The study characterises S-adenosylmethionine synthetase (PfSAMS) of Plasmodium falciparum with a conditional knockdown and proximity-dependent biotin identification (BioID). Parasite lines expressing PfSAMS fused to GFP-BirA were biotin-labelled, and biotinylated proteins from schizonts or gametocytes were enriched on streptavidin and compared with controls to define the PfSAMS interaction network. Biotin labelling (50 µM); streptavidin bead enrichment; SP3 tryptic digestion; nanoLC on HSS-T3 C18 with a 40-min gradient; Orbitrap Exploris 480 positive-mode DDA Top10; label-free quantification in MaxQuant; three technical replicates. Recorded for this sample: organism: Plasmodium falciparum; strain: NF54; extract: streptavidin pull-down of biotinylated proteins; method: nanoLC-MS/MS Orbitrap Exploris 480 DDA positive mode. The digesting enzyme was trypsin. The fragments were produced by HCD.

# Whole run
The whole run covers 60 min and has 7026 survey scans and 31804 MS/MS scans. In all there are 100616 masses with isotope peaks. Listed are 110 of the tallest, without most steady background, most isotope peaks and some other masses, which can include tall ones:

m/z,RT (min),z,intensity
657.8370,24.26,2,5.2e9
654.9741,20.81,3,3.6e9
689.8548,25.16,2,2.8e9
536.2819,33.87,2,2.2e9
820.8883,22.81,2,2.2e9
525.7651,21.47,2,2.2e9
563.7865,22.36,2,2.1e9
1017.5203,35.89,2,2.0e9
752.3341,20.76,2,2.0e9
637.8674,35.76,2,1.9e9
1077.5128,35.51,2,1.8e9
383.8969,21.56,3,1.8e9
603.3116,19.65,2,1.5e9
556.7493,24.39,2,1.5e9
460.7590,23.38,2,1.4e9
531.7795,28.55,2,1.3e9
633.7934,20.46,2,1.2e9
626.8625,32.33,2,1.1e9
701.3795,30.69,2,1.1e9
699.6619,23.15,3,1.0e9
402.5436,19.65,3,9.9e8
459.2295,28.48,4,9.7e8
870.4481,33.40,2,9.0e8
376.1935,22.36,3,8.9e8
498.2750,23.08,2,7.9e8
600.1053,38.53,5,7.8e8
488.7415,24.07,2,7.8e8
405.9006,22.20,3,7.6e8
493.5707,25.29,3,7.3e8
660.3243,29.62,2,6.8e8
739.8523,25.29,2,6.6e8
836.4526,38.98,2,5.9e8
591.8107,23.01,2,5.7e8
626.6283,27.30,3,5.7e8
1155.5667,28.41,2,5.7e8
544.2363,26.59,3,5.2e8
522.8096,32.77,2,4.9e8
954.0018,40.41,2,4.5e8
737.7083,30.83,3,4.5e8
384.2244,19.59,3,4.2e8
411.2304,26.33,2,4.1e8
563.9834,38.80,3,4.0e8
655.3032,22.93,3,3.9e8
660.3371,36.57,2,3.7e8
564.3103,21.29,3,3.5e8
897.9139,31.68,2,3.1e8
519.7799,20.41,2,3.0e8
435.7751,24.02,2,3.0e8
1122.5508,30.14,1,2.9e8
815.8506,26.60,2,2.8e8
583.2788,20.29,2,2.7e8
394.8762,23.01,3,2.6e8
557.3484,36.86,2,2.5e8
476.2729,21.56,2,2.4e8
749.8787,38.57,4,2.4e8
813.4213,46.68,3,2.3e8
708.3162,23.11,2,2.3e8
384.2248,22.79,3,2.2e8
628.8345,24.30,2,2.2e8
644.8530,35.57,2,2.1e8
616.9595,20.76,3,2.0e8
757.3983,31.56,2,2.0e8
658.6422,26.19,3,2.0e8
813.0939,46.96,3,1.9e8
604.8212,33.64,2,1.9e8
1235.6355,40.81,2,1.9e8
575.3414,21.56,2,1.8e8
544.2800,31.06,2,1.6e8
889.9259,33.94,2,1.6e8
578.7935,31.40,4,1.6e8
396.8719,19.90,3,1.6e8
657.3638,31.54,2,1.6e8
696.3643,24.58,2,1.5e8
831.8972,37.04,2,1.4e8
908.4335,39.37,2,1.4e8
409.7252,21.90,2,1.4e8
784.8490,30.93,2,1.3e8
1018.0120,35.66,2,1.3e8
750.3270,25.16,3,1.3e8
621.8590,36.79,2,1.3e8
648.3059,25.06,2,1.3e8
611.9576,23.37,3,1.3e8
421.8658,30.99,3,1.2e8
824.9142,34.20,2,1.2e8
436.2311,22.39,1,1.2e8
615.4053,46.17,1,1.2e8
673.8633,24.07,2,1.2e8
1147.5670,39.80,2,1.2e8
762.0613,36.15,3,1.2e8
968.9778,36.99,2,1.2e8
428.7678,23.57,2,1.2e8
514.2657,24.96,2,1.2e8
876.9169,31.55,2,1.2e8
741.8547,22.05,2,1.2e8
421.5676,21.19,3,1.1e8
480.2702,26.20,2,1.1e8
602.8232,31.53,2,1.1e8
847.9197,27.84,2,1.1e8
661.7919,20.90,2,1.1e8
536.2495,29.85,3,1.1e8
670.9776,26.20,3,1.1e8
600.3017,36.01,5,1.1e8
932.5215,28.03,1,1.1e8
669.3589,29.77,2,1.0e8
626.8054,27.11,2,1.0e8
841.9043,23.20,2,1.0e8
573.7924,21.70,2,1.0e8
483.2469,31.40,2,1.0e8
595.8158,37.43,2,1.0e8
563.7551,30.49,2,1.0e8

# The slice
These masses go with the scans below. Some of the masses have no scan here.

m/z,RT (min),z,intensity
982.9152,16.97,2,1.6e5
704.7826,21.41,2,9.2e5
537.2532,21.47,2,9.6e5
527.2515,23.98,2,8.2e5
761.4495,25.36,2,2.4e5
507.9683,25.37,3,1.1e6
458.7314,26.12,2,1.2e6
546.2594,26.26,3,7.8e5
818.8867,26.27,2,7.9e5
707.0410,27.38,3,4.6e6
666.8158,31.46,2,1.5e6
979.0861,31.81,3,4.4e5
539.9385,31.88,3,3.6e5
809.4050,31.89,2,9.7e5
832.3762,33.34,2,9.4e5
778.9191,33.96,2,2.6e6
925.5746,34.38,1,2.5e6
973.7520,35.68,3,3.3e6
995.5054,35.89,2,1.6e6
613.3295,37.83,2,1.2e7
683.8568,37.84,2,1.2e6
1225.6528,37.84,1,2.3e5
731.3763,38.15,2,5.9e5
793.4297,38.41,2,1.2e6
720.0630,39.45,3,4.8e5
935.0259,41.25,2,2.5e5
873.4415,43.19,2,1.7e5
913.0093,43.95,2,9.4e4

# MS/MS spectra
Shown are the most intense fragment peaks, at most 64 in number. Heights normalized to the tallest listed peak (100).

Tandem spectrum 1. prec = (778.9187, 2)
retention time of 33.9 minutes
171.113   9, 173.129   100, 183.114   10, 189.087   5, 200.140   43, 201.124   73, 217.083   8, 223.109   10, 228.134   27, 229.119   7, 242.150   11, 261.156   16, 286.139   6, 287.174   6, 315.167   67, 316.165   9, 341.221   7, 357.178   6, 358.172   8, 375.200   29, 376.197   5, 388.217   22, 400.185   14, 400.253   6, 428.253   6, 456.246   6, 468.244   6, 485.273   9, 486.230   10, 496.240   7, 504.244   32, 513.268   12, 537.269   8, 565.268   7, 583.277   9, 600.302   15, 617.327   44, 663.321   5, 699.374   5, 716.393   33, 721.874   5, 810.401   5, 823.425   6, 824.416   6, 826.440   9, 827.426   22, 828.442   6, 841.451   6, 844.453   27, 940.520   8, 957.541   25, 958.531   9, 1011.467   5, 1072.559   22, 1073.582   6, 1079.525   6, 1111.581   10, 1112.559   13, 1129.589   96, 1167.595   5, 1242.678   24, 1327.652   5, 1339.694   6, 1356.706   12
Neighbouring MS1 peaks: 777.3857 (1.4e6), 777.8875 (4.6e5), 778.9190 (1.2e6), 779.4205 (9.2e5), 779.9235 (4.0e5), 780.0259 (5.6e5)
Candidate: SLNLGDIQVLENNK
Chance of being right: 99%
What each peak is: [(171.11, "internal LG"), (173.13, "a2"), (183.11, "b2-H2O"), (200.14, "internal LN-CO"), (201.12, "b2"), (228.13, "internal LN"), (229.12, "internal DI"), (242.15, "internal IQ"), (261.16, "y2"), (286.14, "internal LGD"), (287.17, "a3"), (315.17, "b3"), (341.22, "internal LNL"), (357.18, "internal DIQ"), (358.17, "y3-NH3"), (375.20, "y3"), (400.19, "internal NLGD"), (428.25, "b4"), (456.25, "internal DIQV"), (468.24, "b5-NH3"), (485.27, "b5"), (486.23, "y4-H2O"), (504.24, "y4"), (583.28, "b6-NH3"), (600.30, "b6"), (617.33, "y5"), (699.37, "y6-NH3"), (716.39, "y6"), (823.43, "b8-H2O"), (824.42, "b8-NH3"), (826.44, "y7-H2O"), (827.43, "y7-NH3"), (841.45, "b8"), (844.45, "y7"), (940.52, "b9"), (957.54, "y8"), (1072.56, "y9"), (1111.58, "y10-H2O"), (1112.56, "y10-NH3"), (1129.59, "y10"), (1242.68, "y11"), (1339.69, "y12-NH3"), (1356.71, "y12")]

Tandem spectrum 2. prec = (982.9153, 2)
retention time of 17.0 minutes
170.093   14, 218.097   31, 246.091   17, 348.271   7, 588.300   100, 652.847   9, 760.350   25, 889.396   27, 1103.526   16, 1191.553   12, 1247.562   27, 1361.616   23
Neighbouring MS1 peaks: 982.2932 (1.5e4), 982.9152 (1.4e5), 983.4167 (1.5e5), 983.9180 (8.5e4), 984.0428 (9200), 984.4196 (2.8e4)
Candidate: NMNDENGSTIEGDPNTEK
Chance of being right: 90%
What each peak is: [(218.10, "a2"), (246.09, "b2"), (588.30, "y5"), (760.35, "y7"), (889.40, "y8"), (1103.53, "y10"), (1247.56, "y12"), (1361.62, "y13")]

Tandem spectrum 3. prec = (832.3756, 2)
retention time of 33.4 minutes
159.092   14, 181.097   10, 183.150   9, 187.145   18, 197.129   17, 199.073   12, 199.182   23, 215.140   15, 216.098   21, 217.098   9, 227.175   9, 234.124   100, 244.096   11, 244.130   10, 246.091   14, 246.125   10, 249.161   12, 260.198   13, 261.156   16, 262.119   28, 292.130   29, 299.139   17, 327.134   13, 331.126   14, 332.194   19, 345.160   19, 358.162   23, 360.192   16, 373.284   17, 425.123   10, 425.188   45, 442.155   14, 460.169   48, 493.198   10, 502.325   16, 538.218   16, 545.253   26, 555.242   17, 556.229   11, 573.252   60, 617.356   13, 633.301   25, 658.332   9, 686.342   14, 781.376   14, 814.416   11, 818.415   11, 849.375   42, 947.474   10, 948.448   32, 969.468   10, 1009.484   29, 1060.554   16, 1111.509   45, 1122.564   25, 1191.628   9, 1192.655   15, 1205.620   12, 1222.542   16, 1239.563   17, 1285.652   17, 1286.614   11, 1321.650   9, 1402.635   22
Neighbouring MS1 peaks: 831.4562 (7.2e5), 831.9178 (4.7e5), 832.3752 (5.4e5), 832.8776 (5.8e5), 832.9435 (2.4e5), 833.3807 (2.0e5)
Candidate: NFYQYVSEWDANK
Chance of being right: 99%
What each peak is: [(159.09, "immonium W"), (234.12, "a2"), (244.13, "y2-NH3"), (261.16, "y2"), (262.12, "b2"), (332.19, "y3"), (425.19, "b3"), (633.30, "y5"), (849.38, "y7"), (948.45, "y8"), (1111.51, "y9"), (1222.54, "y10-NH3"), (1239.56, "y10"), (1402.64, "y11")]

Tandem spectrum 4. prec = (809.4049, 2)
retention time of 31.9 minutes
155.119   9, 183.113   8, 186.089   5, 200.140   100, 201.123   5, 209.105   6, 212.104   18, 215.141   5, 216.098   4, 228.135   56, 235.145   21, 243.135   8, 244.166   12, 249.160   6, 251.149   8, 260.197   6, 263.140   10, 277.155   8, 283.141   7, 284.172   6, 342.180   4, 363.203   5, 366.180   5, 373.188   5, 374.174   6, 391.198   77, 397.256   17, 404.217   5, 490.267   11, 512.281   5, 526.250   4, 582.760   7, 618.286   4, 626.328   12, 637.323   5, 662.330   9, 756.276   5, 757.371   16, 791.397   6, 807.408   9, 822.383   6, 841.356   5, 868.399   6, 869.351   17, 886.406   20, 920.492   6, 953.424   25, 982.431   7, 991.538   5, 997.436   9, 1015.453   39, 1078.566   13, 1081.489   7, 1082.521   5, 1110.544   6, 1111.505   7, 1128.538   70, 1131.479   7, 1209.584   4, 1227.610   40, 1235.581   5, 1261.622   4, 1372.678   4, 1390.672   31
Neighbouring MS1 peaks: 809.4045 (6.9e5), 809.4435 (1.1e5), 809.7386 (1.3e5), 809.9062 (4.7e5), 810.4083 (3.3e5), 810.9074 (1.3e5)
Candidate: NLYVLEEMNDHIK
Chance of being right: 99%
What each peak is: [(200.14, "a2"), (215.14, "internal LE-CO"), (228.14, "b2"), (235.15, "internal YV-CO"), (243.14, "internal LE"), (249.16, "internal LY-CO"), (251.15, "internal HI"), (260.20, "y2"), (263.14, "internal YV"), (277.16, "internal LY"), (363.20, "a3"), (366.18, "internal DHI"), (373.19, "b3-H2O"), (374.17, "b3-NH3"), (391.20, "b3"), (397.26, "y3"), (490.27, "b4"), (512.28, "y4"), (626.33, "y5"), (757.37, "y6"), (868.40, "y7-H2O"), (886.41, "y7"), (997.44, "y8-H2O"), (1015.45, "y8"), (1111.51, "y9-NH3"), (1128.54, "y9"), (1227.61, "y10"), (1390.67, "y11")]

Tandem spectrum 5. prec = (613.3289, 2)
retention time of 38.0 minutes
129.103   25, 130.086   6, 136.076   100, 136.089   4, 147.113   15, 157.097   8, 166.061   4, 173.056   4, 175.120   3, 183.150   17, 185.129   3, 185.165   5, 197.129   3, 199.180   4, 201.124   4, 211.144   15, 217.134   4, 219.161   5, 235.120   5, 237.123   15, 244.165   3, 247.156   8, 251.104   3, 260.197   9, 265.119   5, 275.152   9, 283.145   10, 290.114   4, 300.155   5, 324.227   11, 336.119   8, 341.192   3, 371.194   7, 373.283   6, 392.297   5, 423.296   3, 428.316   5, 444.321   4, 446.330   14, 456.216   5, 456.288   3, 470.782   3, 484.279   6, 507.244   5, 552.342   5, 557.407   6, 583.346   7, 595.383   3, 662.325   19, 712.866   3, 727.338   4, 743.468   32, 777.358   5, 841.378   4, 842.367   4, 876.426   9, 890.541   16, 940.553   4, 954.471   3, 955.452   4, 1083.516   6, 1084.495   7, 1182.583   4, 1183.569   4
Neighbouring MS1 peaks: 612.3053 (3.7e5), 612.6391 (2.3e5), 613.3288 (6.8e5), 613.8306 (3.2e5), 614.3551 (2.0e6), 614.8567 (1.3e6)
Candidate: GDYFGELALLK
Chance of being right: 99%
What each peak is: [(129.10, "y1-H2O"), (130.09, "y1-NH3"), (136.08, "immonium Y"), (147.11, "y1"), (173.06, "b2"), (260.20, "y2"), (300.16, "internal GEL"), (336.12, "b3"), (371.19, "internal GELA"), (373.28, "y3"), (444.32, "y4"), (557.41, "y5"), (743.47, "y7"), (890.54, "y8")]

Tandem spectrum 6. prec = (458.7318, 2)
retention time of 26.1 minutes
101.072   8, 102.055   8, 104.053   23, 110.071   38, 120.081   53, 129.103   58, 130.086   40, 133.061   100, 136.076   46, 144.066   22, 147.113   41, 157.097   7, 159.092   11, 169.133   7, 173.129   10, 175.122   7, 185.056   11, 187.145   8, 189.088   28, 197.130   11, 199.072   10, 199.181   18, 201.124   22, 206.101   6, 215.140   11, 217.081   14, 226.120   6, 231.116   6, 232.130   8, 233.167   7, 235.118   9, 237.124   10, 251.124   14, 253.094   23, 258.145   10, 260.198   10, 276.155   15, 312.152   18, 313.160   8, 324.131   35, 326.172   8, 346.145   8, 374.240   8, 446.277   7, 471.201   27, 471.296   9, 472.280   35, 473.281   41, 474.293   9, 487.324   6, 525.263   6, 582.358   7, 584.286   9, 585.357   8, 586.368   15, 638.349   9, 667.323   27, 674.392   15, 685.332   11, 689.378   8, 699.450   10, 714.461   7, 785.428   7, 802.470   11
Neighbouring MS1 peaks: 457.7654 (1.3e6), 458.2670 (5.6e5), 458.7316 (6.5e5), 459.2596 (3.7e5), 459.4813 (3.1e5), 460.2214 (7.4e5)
Candidate: DHAFLTVN
Chance of being right: 99%
What each peak is: [(110.07, "immonium H"), (120.08, "immonium F"), (133.06, "y1"), (232.13, "y2"), (253.09, "b2"), (324.13, "b3"), (471.20, "b4"), (584.29, "b5"), (667.32, "b6-H2O"), (685.33, "b6")]

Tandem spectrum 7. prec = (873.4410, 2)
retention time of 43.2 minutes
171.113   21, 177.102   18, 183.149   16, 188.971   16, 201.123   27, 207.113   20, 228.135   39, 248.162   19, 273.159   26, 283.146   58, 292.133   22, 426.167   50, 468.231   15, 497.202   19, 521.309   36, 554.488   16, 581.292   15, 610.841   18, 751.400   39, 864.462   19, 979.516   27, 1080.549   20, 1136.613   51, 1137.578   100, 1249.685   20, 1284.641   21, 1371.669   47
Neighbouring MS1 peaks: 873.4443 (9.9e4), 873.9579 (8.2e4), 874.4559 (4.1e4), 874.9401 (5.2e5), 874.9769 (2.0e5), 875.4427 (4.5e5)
Candidate: GIGFSFGTDITENFLK
Chance of being right: 99%
What each peak is: [(171.11, "b2"), (228.14, "b3"), (521.31, "y4"), (751.40, "y6"), (979.52, "y8"), (1080.55, "y9"), (1137.58, "y10"), (1284.64, "y11"), (1371.67, "y12")]

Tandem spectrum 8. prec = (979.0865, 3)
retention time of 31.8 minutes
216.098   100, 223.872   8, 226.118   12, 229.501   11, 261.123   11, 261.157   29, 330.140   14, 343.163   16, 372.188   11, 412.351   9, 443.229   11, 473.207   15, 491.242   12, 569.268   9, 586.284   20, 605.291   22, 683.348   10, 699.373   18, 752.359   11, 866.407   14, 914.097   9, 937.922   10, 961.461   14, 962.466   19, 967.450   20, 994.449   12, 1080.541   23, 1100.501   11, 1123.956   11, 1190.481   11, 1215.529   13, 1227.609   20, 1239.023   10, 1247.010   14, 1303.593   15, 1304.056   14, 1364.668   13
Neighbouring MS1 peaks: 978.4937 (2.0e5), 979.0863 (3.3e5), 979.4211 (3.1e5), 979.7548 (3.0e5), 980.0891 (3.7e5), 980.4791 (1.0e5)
Candidate: NTNLNDEM(ox)DSEYEHFLTNFNTENK
Chance of being right: 99%
What each peak is: [(216.10, "b2"), (261.16, "y2"), (330.14, "b3"), (343.16, "internal LND"), (372.19, "y3-H2O"), (443.23, "b4"), (491.24, "y4"), (605.29, "y5"), (752.36, "y6"), (866.41, "y7"), (967.45, "y8"), (994.45, "y16²⁺"), (1080.54, "y9"), (1123.96, "y18-NH3²⁺"), (1227.61, "y10"), (1247.01, "y20²⁺"), (1364.67, "y11")]

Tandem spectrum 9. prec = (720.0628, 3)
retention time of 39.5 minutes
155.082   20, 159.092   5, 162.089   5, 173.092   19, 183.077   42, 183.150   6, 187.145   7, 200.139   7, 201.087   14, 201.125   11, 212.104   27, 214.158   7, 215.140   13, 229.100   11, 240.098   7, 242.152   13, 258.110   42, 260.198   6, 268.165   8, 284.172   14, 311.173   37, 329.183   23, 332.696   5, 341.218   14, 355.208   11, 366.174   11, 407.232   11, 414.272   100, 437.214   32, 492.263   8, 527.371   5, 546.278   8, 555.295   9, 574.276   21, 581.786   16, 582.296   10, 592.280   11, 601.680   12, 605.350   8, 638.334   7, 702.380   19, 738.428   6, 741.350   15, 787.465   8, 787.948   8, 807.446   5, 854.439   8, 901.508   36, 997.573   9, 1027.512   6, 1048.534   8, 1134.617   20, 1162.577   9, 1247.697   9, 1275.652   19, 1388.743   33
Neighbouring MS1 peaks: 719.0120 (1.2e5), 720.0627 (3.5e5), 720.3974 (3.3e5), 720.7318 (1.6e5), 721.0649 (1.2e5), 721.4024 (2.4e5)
Candidate: EAGVPMVNLLHNENIIPGIK
Chance of being right: 99%
What each peak is: [(173.09, "a2"), (183.08, "b2-H2O"), (201.09, "b2"), (240.10, "b3-H2O"), (258.11, "b3"), (260.20, "y2"), (268.17, "internal IPG"), (341.22, "internal NLL"), (414.27, "y4"), (555.30, "internal PMVNL"), (638.33, "b12²⁺"), (787.47, "y14²⁺"), (901.51, "y16²⁺"), (997.57, "y9"), (1134.62, "y10"), (1275.65, "b12")]

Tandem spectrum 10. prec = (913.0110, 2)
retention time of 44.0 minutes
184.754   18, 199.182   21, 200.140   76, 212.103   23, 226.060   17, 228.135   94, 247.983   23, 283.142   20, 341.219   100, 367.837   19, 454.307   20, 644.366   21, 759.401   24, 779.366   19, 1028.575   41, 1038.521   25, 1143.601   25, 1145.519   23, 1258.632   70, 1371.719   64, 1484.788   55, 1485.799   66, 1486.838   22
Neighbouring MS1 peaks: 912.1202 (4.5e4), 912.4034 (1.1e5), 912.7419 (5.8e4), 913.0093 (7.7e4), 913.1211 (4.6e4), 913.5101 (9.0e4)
Candidate: NLIIIDDGLVDIENLR
Chance of being right: 99%
What each peak is: [(200.14, "a2"), (228.14, "b2"), (341.22, "b3"), (454.31, "b4"), (759.40, "y6"), (1028.58, "y9"), (1143.60, "y10"), (1258.63, "y11"), (1371.72, "y12"), (1484.79, "y13"), (1485.80, "y13+i")]

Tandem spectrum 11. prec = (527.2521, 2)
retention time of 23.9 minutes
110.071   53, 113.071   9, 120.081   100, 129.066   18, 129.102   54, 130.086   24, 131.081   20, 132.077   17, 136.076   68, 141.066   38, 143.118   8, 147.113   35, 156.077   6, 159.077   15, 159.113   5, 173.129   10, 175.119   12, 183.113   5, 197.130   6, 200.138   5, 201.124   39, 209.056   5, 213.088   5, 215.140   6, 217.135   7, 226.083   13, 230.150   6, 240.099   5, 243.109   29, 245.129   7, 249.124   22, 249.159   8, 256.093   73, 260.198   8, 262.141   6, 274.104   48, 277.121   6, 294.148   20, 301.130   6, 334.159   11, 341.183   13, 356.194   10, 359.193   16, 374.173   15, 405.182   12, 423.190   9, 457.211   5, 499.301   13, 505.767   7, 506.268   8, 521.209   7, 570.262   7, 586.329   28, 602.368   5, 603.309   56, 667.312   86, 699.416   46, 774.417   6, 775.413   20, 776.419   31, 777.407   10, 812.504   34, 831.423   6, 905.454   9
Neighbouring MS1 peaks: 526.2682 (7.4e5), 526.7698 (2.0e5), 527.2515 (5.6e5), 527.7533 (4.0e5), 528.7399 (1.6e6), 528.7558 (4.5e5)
Candidate: GTDIPFEM(ox)K
Chance of being right: 99%
What each peak is: [(120.08, "immonium F"), (129.10, "y1-H2O"), (130.09, "y1-NH3"), (131.08, "a2"), (141.07, "b2-H2O"), (147.11, "y1"), (159.08, "b2"), (230.15, "y2-CH4SO"), (256.09, "b3-H2O"), (274.10, "b3"), (277.12, "y2-NH3"), (294.15, "y2"), (334.16, "y5²⁺"), (359.19, "y3-CH4SO"), (374.17, "internal PFE"), (405.18, "y3-H2O"), (423.19, "y3"), (521.21, "internal PFEM(ox)"), (570.26, "y4"), (667.31, "y5"), (831.42, "y7-CH4SO")]
Likely co-fragmented peptide: NQILSPINR, charge 2, m/z 527.81; its peaks: y1 175.12, b2 243.11, b3 356.19, y4 499.30, y5 586.33, y6 699.42, y7 812.50

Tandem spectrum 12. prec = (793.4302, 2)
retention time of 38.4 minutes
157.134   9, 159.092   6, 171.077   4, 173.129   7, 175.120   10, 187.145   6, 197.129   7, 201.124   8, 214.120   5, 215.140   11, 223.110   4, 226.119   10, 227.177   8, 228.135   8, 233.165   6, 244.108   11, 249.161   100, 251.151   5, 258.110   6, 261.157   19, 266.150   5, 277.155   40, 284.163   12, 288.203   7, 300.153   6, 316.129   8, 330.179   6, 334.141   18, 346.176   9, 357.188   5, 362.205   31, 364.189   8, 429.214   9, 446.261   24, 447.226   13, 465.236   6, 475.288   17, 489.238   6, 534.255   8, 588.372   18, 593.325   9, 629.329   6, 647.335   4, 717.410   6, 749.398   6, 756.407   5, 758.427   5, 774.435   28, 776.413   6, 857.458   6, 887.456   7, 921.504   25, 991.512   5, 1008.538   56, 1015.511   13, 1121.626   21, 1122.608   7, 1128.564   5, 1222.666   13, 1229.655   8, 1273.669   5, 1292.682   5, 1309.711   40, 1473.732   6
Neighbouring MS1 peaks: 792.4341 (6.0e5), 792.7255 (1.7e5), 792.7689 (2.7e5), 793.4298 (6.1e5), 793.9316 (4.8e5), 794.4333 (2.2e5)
Candidate: IYSTLSFGELLTNK
Chance of being right: 99%
What each peak is: [(173.13, "internal LS-CO"), (187.15, "internal TL-CO"), (197.13, "internal TL-H2O"), (201.12, "internal LS"), (215.14, "internal TL"), (227.18, "internal LL"), (249.16, "a2"), (261.16, "y2"), (277.16, "b2"), (316.13, "internal FGE-H2O"), (334.14, "internal FGE"), (346.18, "b3-H2O"), (362.21, "y3"), (364.19, "b3"), (447.23, "b4-H2O"), (465.24, "b4"), (475.29, "y4"), (588.37, "y5"), (647.34, "b6-H2O"), (717.41, "y6"), (774.44, "y7"), (921.50, "y8"), (991.51, "y9-NH3"), (1008.54, "y9"), (1121.63, "y10"), (1222.67, "y11"), (1292.68, "y12-NH3"), (1309.71, "y12")]

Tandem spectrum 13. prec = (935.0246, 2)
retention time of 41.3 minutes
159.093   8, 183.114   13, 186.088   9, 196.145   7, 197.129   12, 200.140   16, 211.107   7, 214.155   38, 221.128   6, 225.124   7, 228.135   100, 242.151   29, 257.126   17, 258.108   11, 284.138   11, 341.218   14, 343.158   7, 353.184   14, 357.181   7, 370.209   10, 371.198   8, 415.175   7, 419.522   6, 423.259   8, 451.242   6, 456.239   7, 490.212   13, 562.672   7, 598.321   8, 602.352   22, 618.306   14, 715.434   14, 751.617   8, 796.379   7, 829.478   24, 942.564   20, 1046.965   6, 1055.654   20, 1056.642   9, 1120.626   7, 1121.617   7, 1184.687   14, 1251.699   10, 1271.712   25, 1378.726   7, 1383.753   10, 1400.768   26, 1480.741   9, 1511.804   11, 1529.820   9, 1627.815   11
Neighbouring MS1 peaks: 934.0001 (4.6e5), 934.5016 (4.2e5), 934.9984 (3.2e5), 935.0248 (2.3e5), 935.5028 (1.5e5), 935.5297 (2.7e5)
Candidate: INIQESELLNINDIIK
Chance of being right: 99%
What each peak is: [(200.14, "a2"), (211.11, "b2-NH3"), (214.16, "internal IQ-CO"), (228.14, "b2"), (242.15, "internal IQ"), (258.11, "internal QE"), (341.22, "b3"), (598.32, "b5"), (602.35, "y5"), (715.43, "y6"), (796.38, "b7-H2O"), (829.48, "y7"), (942.56, "y8"), (1055.65, "y9"), (1184.69, "y10"), (1271.71, "y11"), (1383.75, "y12-NH3"), (1400.77, "y12"), (1511.80, "y13-NH3")]

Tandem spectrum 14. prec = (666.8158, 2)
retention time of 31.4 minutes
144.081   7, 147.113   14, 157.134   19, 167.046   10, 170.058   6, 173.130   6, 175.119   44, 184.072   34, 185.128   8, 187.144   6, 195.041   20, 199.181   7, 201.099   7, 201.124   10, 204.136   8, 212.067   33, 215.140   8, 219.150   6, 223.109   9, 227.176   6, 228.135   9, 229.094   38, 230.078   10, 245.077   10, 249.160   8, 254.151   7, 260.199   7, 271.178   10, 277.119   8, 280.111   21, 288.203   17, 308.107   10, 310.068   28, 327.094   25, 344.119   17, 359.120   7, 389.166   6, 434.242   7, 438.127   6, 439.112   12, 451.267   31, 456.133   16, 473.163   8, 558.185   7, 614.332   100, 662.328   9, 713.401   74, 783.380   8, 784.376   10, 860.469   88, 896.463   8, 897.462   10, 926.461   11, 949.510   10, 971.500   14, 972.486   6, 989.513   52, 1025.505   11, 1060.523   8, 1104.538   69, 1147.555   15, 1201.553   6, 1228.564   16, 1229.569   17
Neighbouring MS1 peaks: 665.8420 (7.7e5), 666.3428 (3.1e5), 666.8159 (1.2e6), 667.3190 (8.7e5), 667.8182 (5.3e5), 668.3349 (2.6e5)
Candidate: NNDEFVYYLR
Chance of being right: 99%
What each peak is: [(175.12, "y1"), (201.10, "a2"), (212.07, "b2-NH3"), (229.09, "b2"), (230.08, "internal ND"), (245.08, "internal DE"), (271.18, "y2-NH3"), (277.12, "internal EF"), (288.20, "y2"), (327.09, "b3-NH3"), (344.12, "b3"), (359.12, "internal NDE"), (434.24, "y3-NH3"), (451.27, "y3"), (456.13, "b4-NH3"), (473.16, "b4"), (614.33, "y4"), (713.40, "y5"), (860.47, "y6"), (971.50, "y7-H2O"), (972.49, "y7-NH3"), (989.51, "y7"), (1104.54, "y8"), (1201.55, "y9-NH3")]

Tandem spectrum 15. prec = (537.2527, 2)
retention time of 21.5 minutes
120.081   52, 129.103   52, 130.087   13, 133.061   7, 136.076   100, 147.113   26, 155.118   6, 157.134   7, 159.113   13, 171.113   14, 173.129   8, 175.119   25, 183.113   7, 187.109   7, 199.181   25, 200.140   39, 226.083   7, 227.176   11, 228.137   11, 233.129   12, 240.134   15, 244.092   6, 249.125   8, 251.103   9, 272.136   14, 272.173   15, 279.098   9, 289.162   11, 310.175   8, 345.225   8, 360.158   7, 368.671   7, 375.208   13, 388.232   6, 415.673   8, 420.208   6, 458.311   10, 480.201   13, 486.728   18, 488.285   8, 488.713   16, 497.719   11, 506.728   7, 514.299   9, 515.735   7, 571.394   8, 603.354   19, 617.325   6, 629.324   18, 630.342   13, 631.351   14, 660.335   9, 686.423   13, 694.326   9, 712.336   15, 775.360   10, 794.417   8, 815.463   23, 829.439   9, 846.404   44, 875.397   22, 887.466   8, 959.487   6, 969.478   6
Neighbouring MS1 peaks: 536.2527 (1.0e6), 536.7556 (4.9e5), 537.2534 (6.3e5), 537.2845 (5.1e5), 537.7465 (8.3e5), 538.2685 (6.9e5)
Candidate: TPYEC(cam)IYK
Chance of being right: 99%
What each peak is: [(129.10, "y1-H2O"), (130.09, "y1-NH3"), (136.08, "immonium Y"), (147.11, "y1"), (171.11, "a2"), (310.18, "y2"), (486.73, "y7²⁺"), (694.33, "y5-H2O"), (712.34, "y5"), (875.40, "y6")]
Likely co-fragmented peptide: EKEDIILGR, charge 2, m/z 536.80; its peaks: y1 175.12, y3 345.23, y4 458.31, y5 571.39, y6 686.42, y7 815.46

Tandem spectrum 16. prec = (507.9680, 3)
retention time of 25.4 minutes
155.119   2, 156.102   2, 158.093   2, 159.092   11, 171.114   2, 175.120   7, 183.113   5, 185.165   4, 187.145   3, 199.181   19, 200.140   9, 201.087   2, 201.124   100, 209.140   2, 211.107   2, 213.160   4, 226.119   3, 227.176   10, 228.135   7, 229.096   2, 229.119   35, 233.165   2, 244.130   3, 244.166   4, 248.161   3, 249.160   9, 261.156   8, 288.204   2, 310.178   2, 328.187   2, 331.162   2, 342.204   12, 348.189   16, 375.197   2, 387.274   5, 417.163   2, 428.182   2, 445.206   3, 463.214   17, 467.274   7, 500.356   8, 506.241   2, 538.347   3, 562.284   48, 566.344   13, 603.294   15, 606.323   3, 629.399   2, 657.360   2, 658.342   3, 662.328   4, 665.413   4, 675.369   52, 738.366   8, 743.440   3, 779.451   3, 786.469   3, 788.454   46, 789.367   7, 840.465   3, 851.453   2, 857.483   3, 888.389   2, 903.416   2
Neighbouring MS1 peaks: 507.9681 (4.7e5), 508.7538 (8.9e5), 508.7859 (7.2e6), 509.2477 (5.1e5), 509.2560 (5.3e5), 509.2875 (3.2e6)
Candidate: NRPVVVNNEIVIR
Chance of being right: 90%
What each peak is: [(158.09, "y1-NH3"), (175.12, "y1"), (288.20, "y2"), (387.27, "y3"), (467.27, "b4"), (500.36, "y4"), (538.35, "a5"), (566.34, "b5"), (629.40, "y5"), (665.41, "b6"), (743.44, "y6"), (779.45, "b7"), (840.47, "y7-NH3"), (857.48, "y7")]

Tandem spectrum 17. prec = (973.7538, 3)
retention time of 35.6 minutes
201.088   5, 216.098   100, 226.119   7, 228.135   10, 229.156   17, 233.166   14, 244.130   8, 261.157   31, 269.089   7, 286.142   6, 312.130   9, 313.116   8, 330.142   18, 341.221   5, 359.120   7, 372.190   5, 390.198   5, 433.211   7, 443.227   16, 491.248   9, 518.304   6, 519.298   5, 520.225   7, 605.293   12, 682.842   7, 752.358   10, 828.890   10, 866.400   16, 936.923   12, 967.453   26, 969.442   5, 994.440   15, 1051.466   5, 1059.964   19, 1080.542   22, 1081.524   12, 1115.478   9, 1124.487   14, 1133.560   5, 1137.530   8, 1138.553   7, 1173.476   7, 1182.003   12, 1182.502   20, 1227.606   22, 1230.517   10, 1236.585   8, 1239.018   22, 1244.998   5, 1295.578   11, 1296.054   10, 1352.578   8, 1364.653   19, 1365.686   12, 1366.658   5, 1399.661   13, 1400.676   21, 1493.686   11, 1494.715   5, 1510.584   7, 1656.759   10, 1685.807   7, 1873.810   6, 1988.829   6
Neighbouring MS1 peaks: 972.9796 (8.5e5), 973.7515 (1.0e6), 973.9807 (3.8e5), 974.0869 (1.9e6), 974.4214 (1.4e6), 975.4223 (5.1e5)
Against scan 8, the neutral mass is about 16.00 Da lighter. Recurring here: scan 8's y5, y6, y7, y8, y9, y10, y11 and y16²⁺. Shifted by that mass, divided by the ion's charge: that scan's y20²⁺ to 1239.02.
Candidate: NTNLNDEMDSEYEHFLTNFNTENK
Chance of being right: 99%
What each peak is: [(216.10, "b2"), (228.14, "internal NL"), (244.13, "y2-NH3"), (261.16, "y2"), (312.13, "b3-H2O"), (313.12, "b3-NH3"), (330.14, "b3"), (359.12, "internal NDE"), (372.19, "y3-H2O"), (390.20, "y3"), (443.23, "b4"), (491.25, "y4"), (605.29, "y5"), (682.84, "y11²⁺"), (752.36, "y6"), (828.89, "y13²⁺"), (866.40, "y7"), (936.92, "y15²⁺"), (967.45, "y8"), (994.44, "y16²⁺"), (1059.96, "y17²⁺"), (1080.54, "y9"), (1115.48, "y18-H2O²⁺"), (1124.49, "y18²⁺"), (1173.48, "y19-NH3²⁺"), (1182.00, "y19²⁺"), (1182.50, "y19²⁺+i"), (1227.61, "y10"), (1230.52, "y20-NH3²⁺"), (1239.02, "y20²⁺"), (1295.58, "y21²⁺"), (1352.58, "y22²⁺"), (1364.65, "y11"), (1493.69, "y12"), (1656.76, "y13")]

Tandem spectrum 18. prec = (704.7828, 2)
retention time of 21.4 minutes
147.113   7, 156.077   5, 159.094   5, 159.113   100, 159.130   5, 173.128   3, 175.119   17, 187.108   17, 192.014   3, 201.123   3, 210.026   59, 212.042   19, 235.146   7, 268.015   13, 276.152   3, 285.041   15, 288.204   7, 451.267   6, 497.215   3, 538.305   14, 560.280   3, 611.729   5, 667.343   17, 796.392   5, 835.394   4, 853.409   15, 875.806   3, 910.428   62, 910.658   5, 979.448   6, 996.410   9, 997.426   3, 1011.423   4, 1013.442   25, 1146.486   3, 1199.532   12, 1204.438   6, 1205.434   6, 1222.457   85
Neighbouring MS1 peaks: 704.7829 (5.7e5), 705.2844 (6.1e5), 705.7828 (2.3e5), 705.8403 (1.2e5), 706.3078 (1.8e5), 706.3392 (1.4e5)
Candidate: no peptide assigned

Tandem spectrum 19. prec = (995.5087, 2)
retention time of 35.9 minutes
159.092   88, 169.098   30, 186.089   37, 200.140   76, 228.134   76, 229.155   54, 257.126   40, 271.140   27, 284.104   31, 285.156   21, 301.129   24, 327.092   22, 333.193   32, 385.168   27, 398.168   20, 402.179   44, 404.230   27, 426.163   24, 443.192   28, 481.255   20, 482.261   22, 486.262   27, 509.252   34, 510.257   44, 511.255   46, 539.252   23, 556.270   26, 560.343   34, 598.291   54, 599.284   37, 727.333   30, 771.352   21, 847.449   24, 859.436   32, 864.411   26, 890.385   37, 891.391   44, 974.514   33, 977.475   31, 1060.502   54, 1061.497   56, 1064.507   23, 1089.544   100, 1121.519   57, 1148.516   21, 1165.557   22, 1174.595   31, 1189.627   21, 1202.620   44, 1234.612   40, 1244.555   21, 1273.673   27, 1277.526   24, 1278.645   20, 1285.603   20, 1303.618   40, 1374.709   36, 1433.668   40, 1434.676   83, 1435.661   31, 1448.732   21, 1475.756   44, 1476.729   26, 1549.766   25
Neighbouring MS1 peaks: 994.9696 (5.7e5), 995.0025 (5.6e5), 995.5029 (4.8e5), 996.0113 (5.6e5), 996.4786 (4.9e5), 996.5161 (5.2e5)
Candidate: WNTLTTALN(deam)GIEDSLNVK
Chance of being right: 99%
What each peak is: [(159.09, "immonium W"), (229.16, "y2-NH3"), (284.10, "b2-NH3"), (301.13, "b2"), (402.18, "b3"), (560.34, "y5"), (598.29, "b5-H2O"), (599.28, "b5-NH3"), (974.51, "y9"), (1089.54, "y10"), (1202.62, "y11"), (1273.67, "y12"), (1374.71, "y13"), (1475.76, "y14")]

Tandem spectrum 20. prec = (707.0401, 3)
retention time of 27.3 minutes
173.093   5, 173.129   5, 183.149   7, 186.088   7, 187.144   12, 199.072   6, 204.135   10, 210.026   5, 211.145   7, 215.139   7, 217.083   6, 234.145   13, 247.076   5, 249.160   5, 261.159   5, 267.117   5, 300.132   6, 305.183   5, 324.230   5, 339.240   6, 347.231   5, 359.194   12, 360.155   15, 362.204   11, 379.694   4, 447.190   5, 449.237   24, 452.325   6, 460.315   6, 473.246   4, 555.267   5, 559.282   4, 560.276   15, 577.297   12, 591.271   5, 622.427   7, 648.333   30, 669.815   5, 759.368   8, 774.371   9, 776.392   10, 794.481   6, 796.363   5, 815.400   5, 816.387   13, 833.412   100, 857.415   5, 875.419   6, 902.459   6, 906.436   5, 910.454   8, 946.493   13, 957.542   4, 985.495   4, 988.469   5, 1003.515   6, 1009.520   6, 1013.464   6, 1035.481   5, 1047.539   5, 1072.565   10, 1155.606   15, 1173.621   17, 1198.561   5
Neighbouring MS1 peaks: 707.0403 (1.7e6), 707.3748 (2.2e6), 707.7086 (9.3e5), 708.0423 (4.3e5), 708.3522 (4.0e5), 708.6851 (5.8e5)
Candidate: GIKPILN(deam)GYDTIGQAQSGTGK
Chance of being right: 95%
What each peak is: [(173.09, "y4-NH3²⁺"), (183.15, "internal PI-CO"), (186.09, "internal GQ"), (187.14, "internal TI-CO"), (199.07, "internal DT-H2O"), (204.14, "y2"), (211.15, "internal PI"), (215.14, "internal TI"), (217.08, "internal DT"), (305.18, "y3"), (324.23, "internal PIL"), (339.24, "internal IKP"), (362.20, "y4"), (379.69, "y8-H2O²⁺"), (449.24, "y5"), (452.33, "internal IKPI"), (559.28, "y6-H2O"), (560.28, "y6-NH3"), (577.30, "y6"), (622.43, "b6"), (648.33, "y7"), (759.37, "y8-NH3"), (776.39, "y8"), (794.48, "b8"), (815.40, "y9-H2O"), (816.39, "y9-NH3"), (833.41, "y9"), (946.49, "y10"), (957.54, "b9"), (1047.54, "y11"), (1072.57, "b10"), (1155.61, "b11-H2O"), (1173.62, "b11")]

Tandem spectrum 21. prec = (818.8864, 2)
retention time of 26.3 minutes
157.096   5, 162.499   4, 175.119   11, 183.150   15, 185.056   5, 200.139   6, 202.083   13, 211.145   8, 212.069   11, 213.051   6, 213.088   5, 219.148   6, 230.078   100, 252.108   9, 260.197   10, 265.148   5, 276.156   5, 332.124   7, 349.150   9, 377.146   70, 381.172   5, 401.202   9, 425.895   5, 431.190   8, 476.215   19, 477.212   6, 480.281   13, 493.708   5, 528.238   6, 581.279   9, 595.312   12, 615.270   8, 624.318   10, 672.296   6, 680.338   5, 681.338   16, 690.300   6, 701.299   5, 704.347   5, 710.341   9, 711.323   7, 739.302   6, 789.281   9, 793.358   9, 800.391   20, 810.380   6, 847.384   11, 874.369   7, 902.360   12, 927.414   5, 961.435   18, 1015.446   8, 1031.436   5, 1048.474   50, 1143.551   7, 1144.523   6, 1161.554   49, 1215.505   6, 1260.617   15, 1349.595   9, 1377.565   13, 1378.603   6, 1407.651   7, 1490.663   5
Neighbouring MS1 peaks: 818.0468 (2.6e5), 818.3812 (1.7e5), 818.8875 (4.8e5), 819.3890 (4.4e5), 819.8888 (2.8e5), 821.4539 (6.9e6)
Candidate: DNFVLSNHDDGYIK
Chance of being right: 99%
What each peak is: [(202.08, "a2"), (212.07, "b2-H2O"), (213.05, "b2-NH3"), (230.08, "b2"), (252.11, "internal NH"), (260.20, "y2"), (349.15, "a3"), (377.15, "b3"), (476.22, "b4"), (480.28, "y4"), (581.28, "y10²⁺"), (595.31, "y5"), (704.35, "y12²⁺"), (710.34, "y6"), (810.38, "prec-NH3²⁺"), (847.38, "y7"), (961.44, "y8"), (1031.44, "y9-NH3"), (1048.47, "y9"), (1143.55, "y10-H2O"), (1144.52, "y10-NH3"), (1161.55, "y10"), (1260.62, "y11"), (1377.57, "b12"), (1490.66, "b13")]

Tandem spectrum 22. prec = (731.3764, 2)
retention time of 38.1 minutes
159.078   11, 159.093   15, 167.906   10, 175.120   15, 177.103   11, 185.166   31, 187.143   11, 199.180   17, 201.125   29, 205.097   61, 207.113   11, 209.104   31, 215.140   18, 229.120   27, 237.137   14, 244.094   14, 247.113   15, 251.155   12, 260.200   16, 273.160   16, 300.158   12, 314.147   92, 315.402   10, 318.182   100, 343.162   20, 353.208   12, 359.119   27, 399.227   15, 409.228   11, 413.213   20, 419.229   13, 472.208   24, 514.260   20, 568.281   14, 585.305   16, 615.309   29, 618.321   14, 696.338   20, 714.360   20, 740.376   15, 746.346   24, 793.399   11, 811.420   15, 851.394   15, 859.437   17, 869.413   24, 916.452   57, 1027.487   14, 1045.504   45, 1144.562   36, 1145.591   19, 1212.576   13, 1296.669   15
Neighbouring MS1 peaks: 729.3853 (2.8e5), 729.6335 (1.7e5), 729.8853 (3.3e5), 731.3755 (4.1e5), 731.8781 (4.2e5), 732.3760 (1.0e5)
Candidate: FGIVEGLMTTVHAS
Chance of being right: 99%
What each peak is: [(159.08, "y2-H2O"), (177.10, "a2"), (201.13, "internal TV"), (205.10, "b2"), (209.10, "internal HA"), (229.12, "internal VE"), (237.14, "internal VH"), (300.16, "internal EGL"), (314.15, "y3"), (318.18, "b3"), (413.21, "y4"), (514.26, "y5"), (585.31, "b6-H2O"), (615.31, "y6"), (746.35, "y7"), (859.44, "y8"), (916.45, "y9"), (1027.49, "y10-H2O"), (1045.50, "y10"), (1144.56, "y11"), (1296.67, "y13-H2O")]

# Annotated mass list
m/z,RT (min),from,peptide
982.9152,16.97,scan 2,NMNDENGSTIEGDPNTEK
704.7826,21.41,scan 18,unlabelled
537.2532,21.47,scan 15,TPYEC(cam)IYK
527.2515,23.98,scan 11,GTDIPFEM(ox)K
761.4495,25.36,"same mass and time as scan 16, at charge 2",NRPVVVNNEIVIR
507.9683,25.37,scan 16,NRPVVVNNEIVIR
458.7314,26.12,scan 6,DHAFLTVN
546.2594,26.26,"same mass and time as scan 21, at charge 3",DNFVLSNHDDGYIK
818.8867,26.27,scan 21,DNFVLSNHDDGYIK
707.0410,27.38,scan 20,GIKPILN(deam)GYDTIGQAQSGTGK
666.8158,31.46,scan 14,NNDEFVYYLR
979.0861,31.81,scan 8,NTNLNDEM(ox)DSEYEHFLTNFNTENK
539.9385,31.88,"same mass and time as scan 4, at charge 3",NLYVLEEMNDHIK
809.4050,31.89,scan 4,NLYVLEEMNDHIK
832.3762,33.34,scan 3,NFYQYVSEWDANK
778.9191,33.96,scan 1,SLNLGDIQVLENNK
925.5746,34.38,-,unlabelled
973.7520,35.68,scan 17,NTNLNDEMDSEYEHFLTNFNTENK
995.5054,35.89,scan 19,WNTLTTALN(deam)GIEDSLNVK
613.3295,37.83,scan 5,GDYFGELALLK
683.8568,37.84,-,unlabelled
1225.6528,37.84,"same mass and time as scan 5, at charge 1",GDYFGELALLK
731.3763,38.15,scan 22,FGIVEGLMTTVHAS
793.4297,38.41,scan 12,IYSTLSFGELLTNK
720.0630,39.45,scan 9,EAGVPMVNLLHNENIIPGIK
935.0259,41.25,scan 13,INIQESELLNINDIIK
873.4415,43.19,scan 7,GIGFSFGTDITENFLK
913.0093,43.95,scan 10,NLIIIDDGLVDIENLR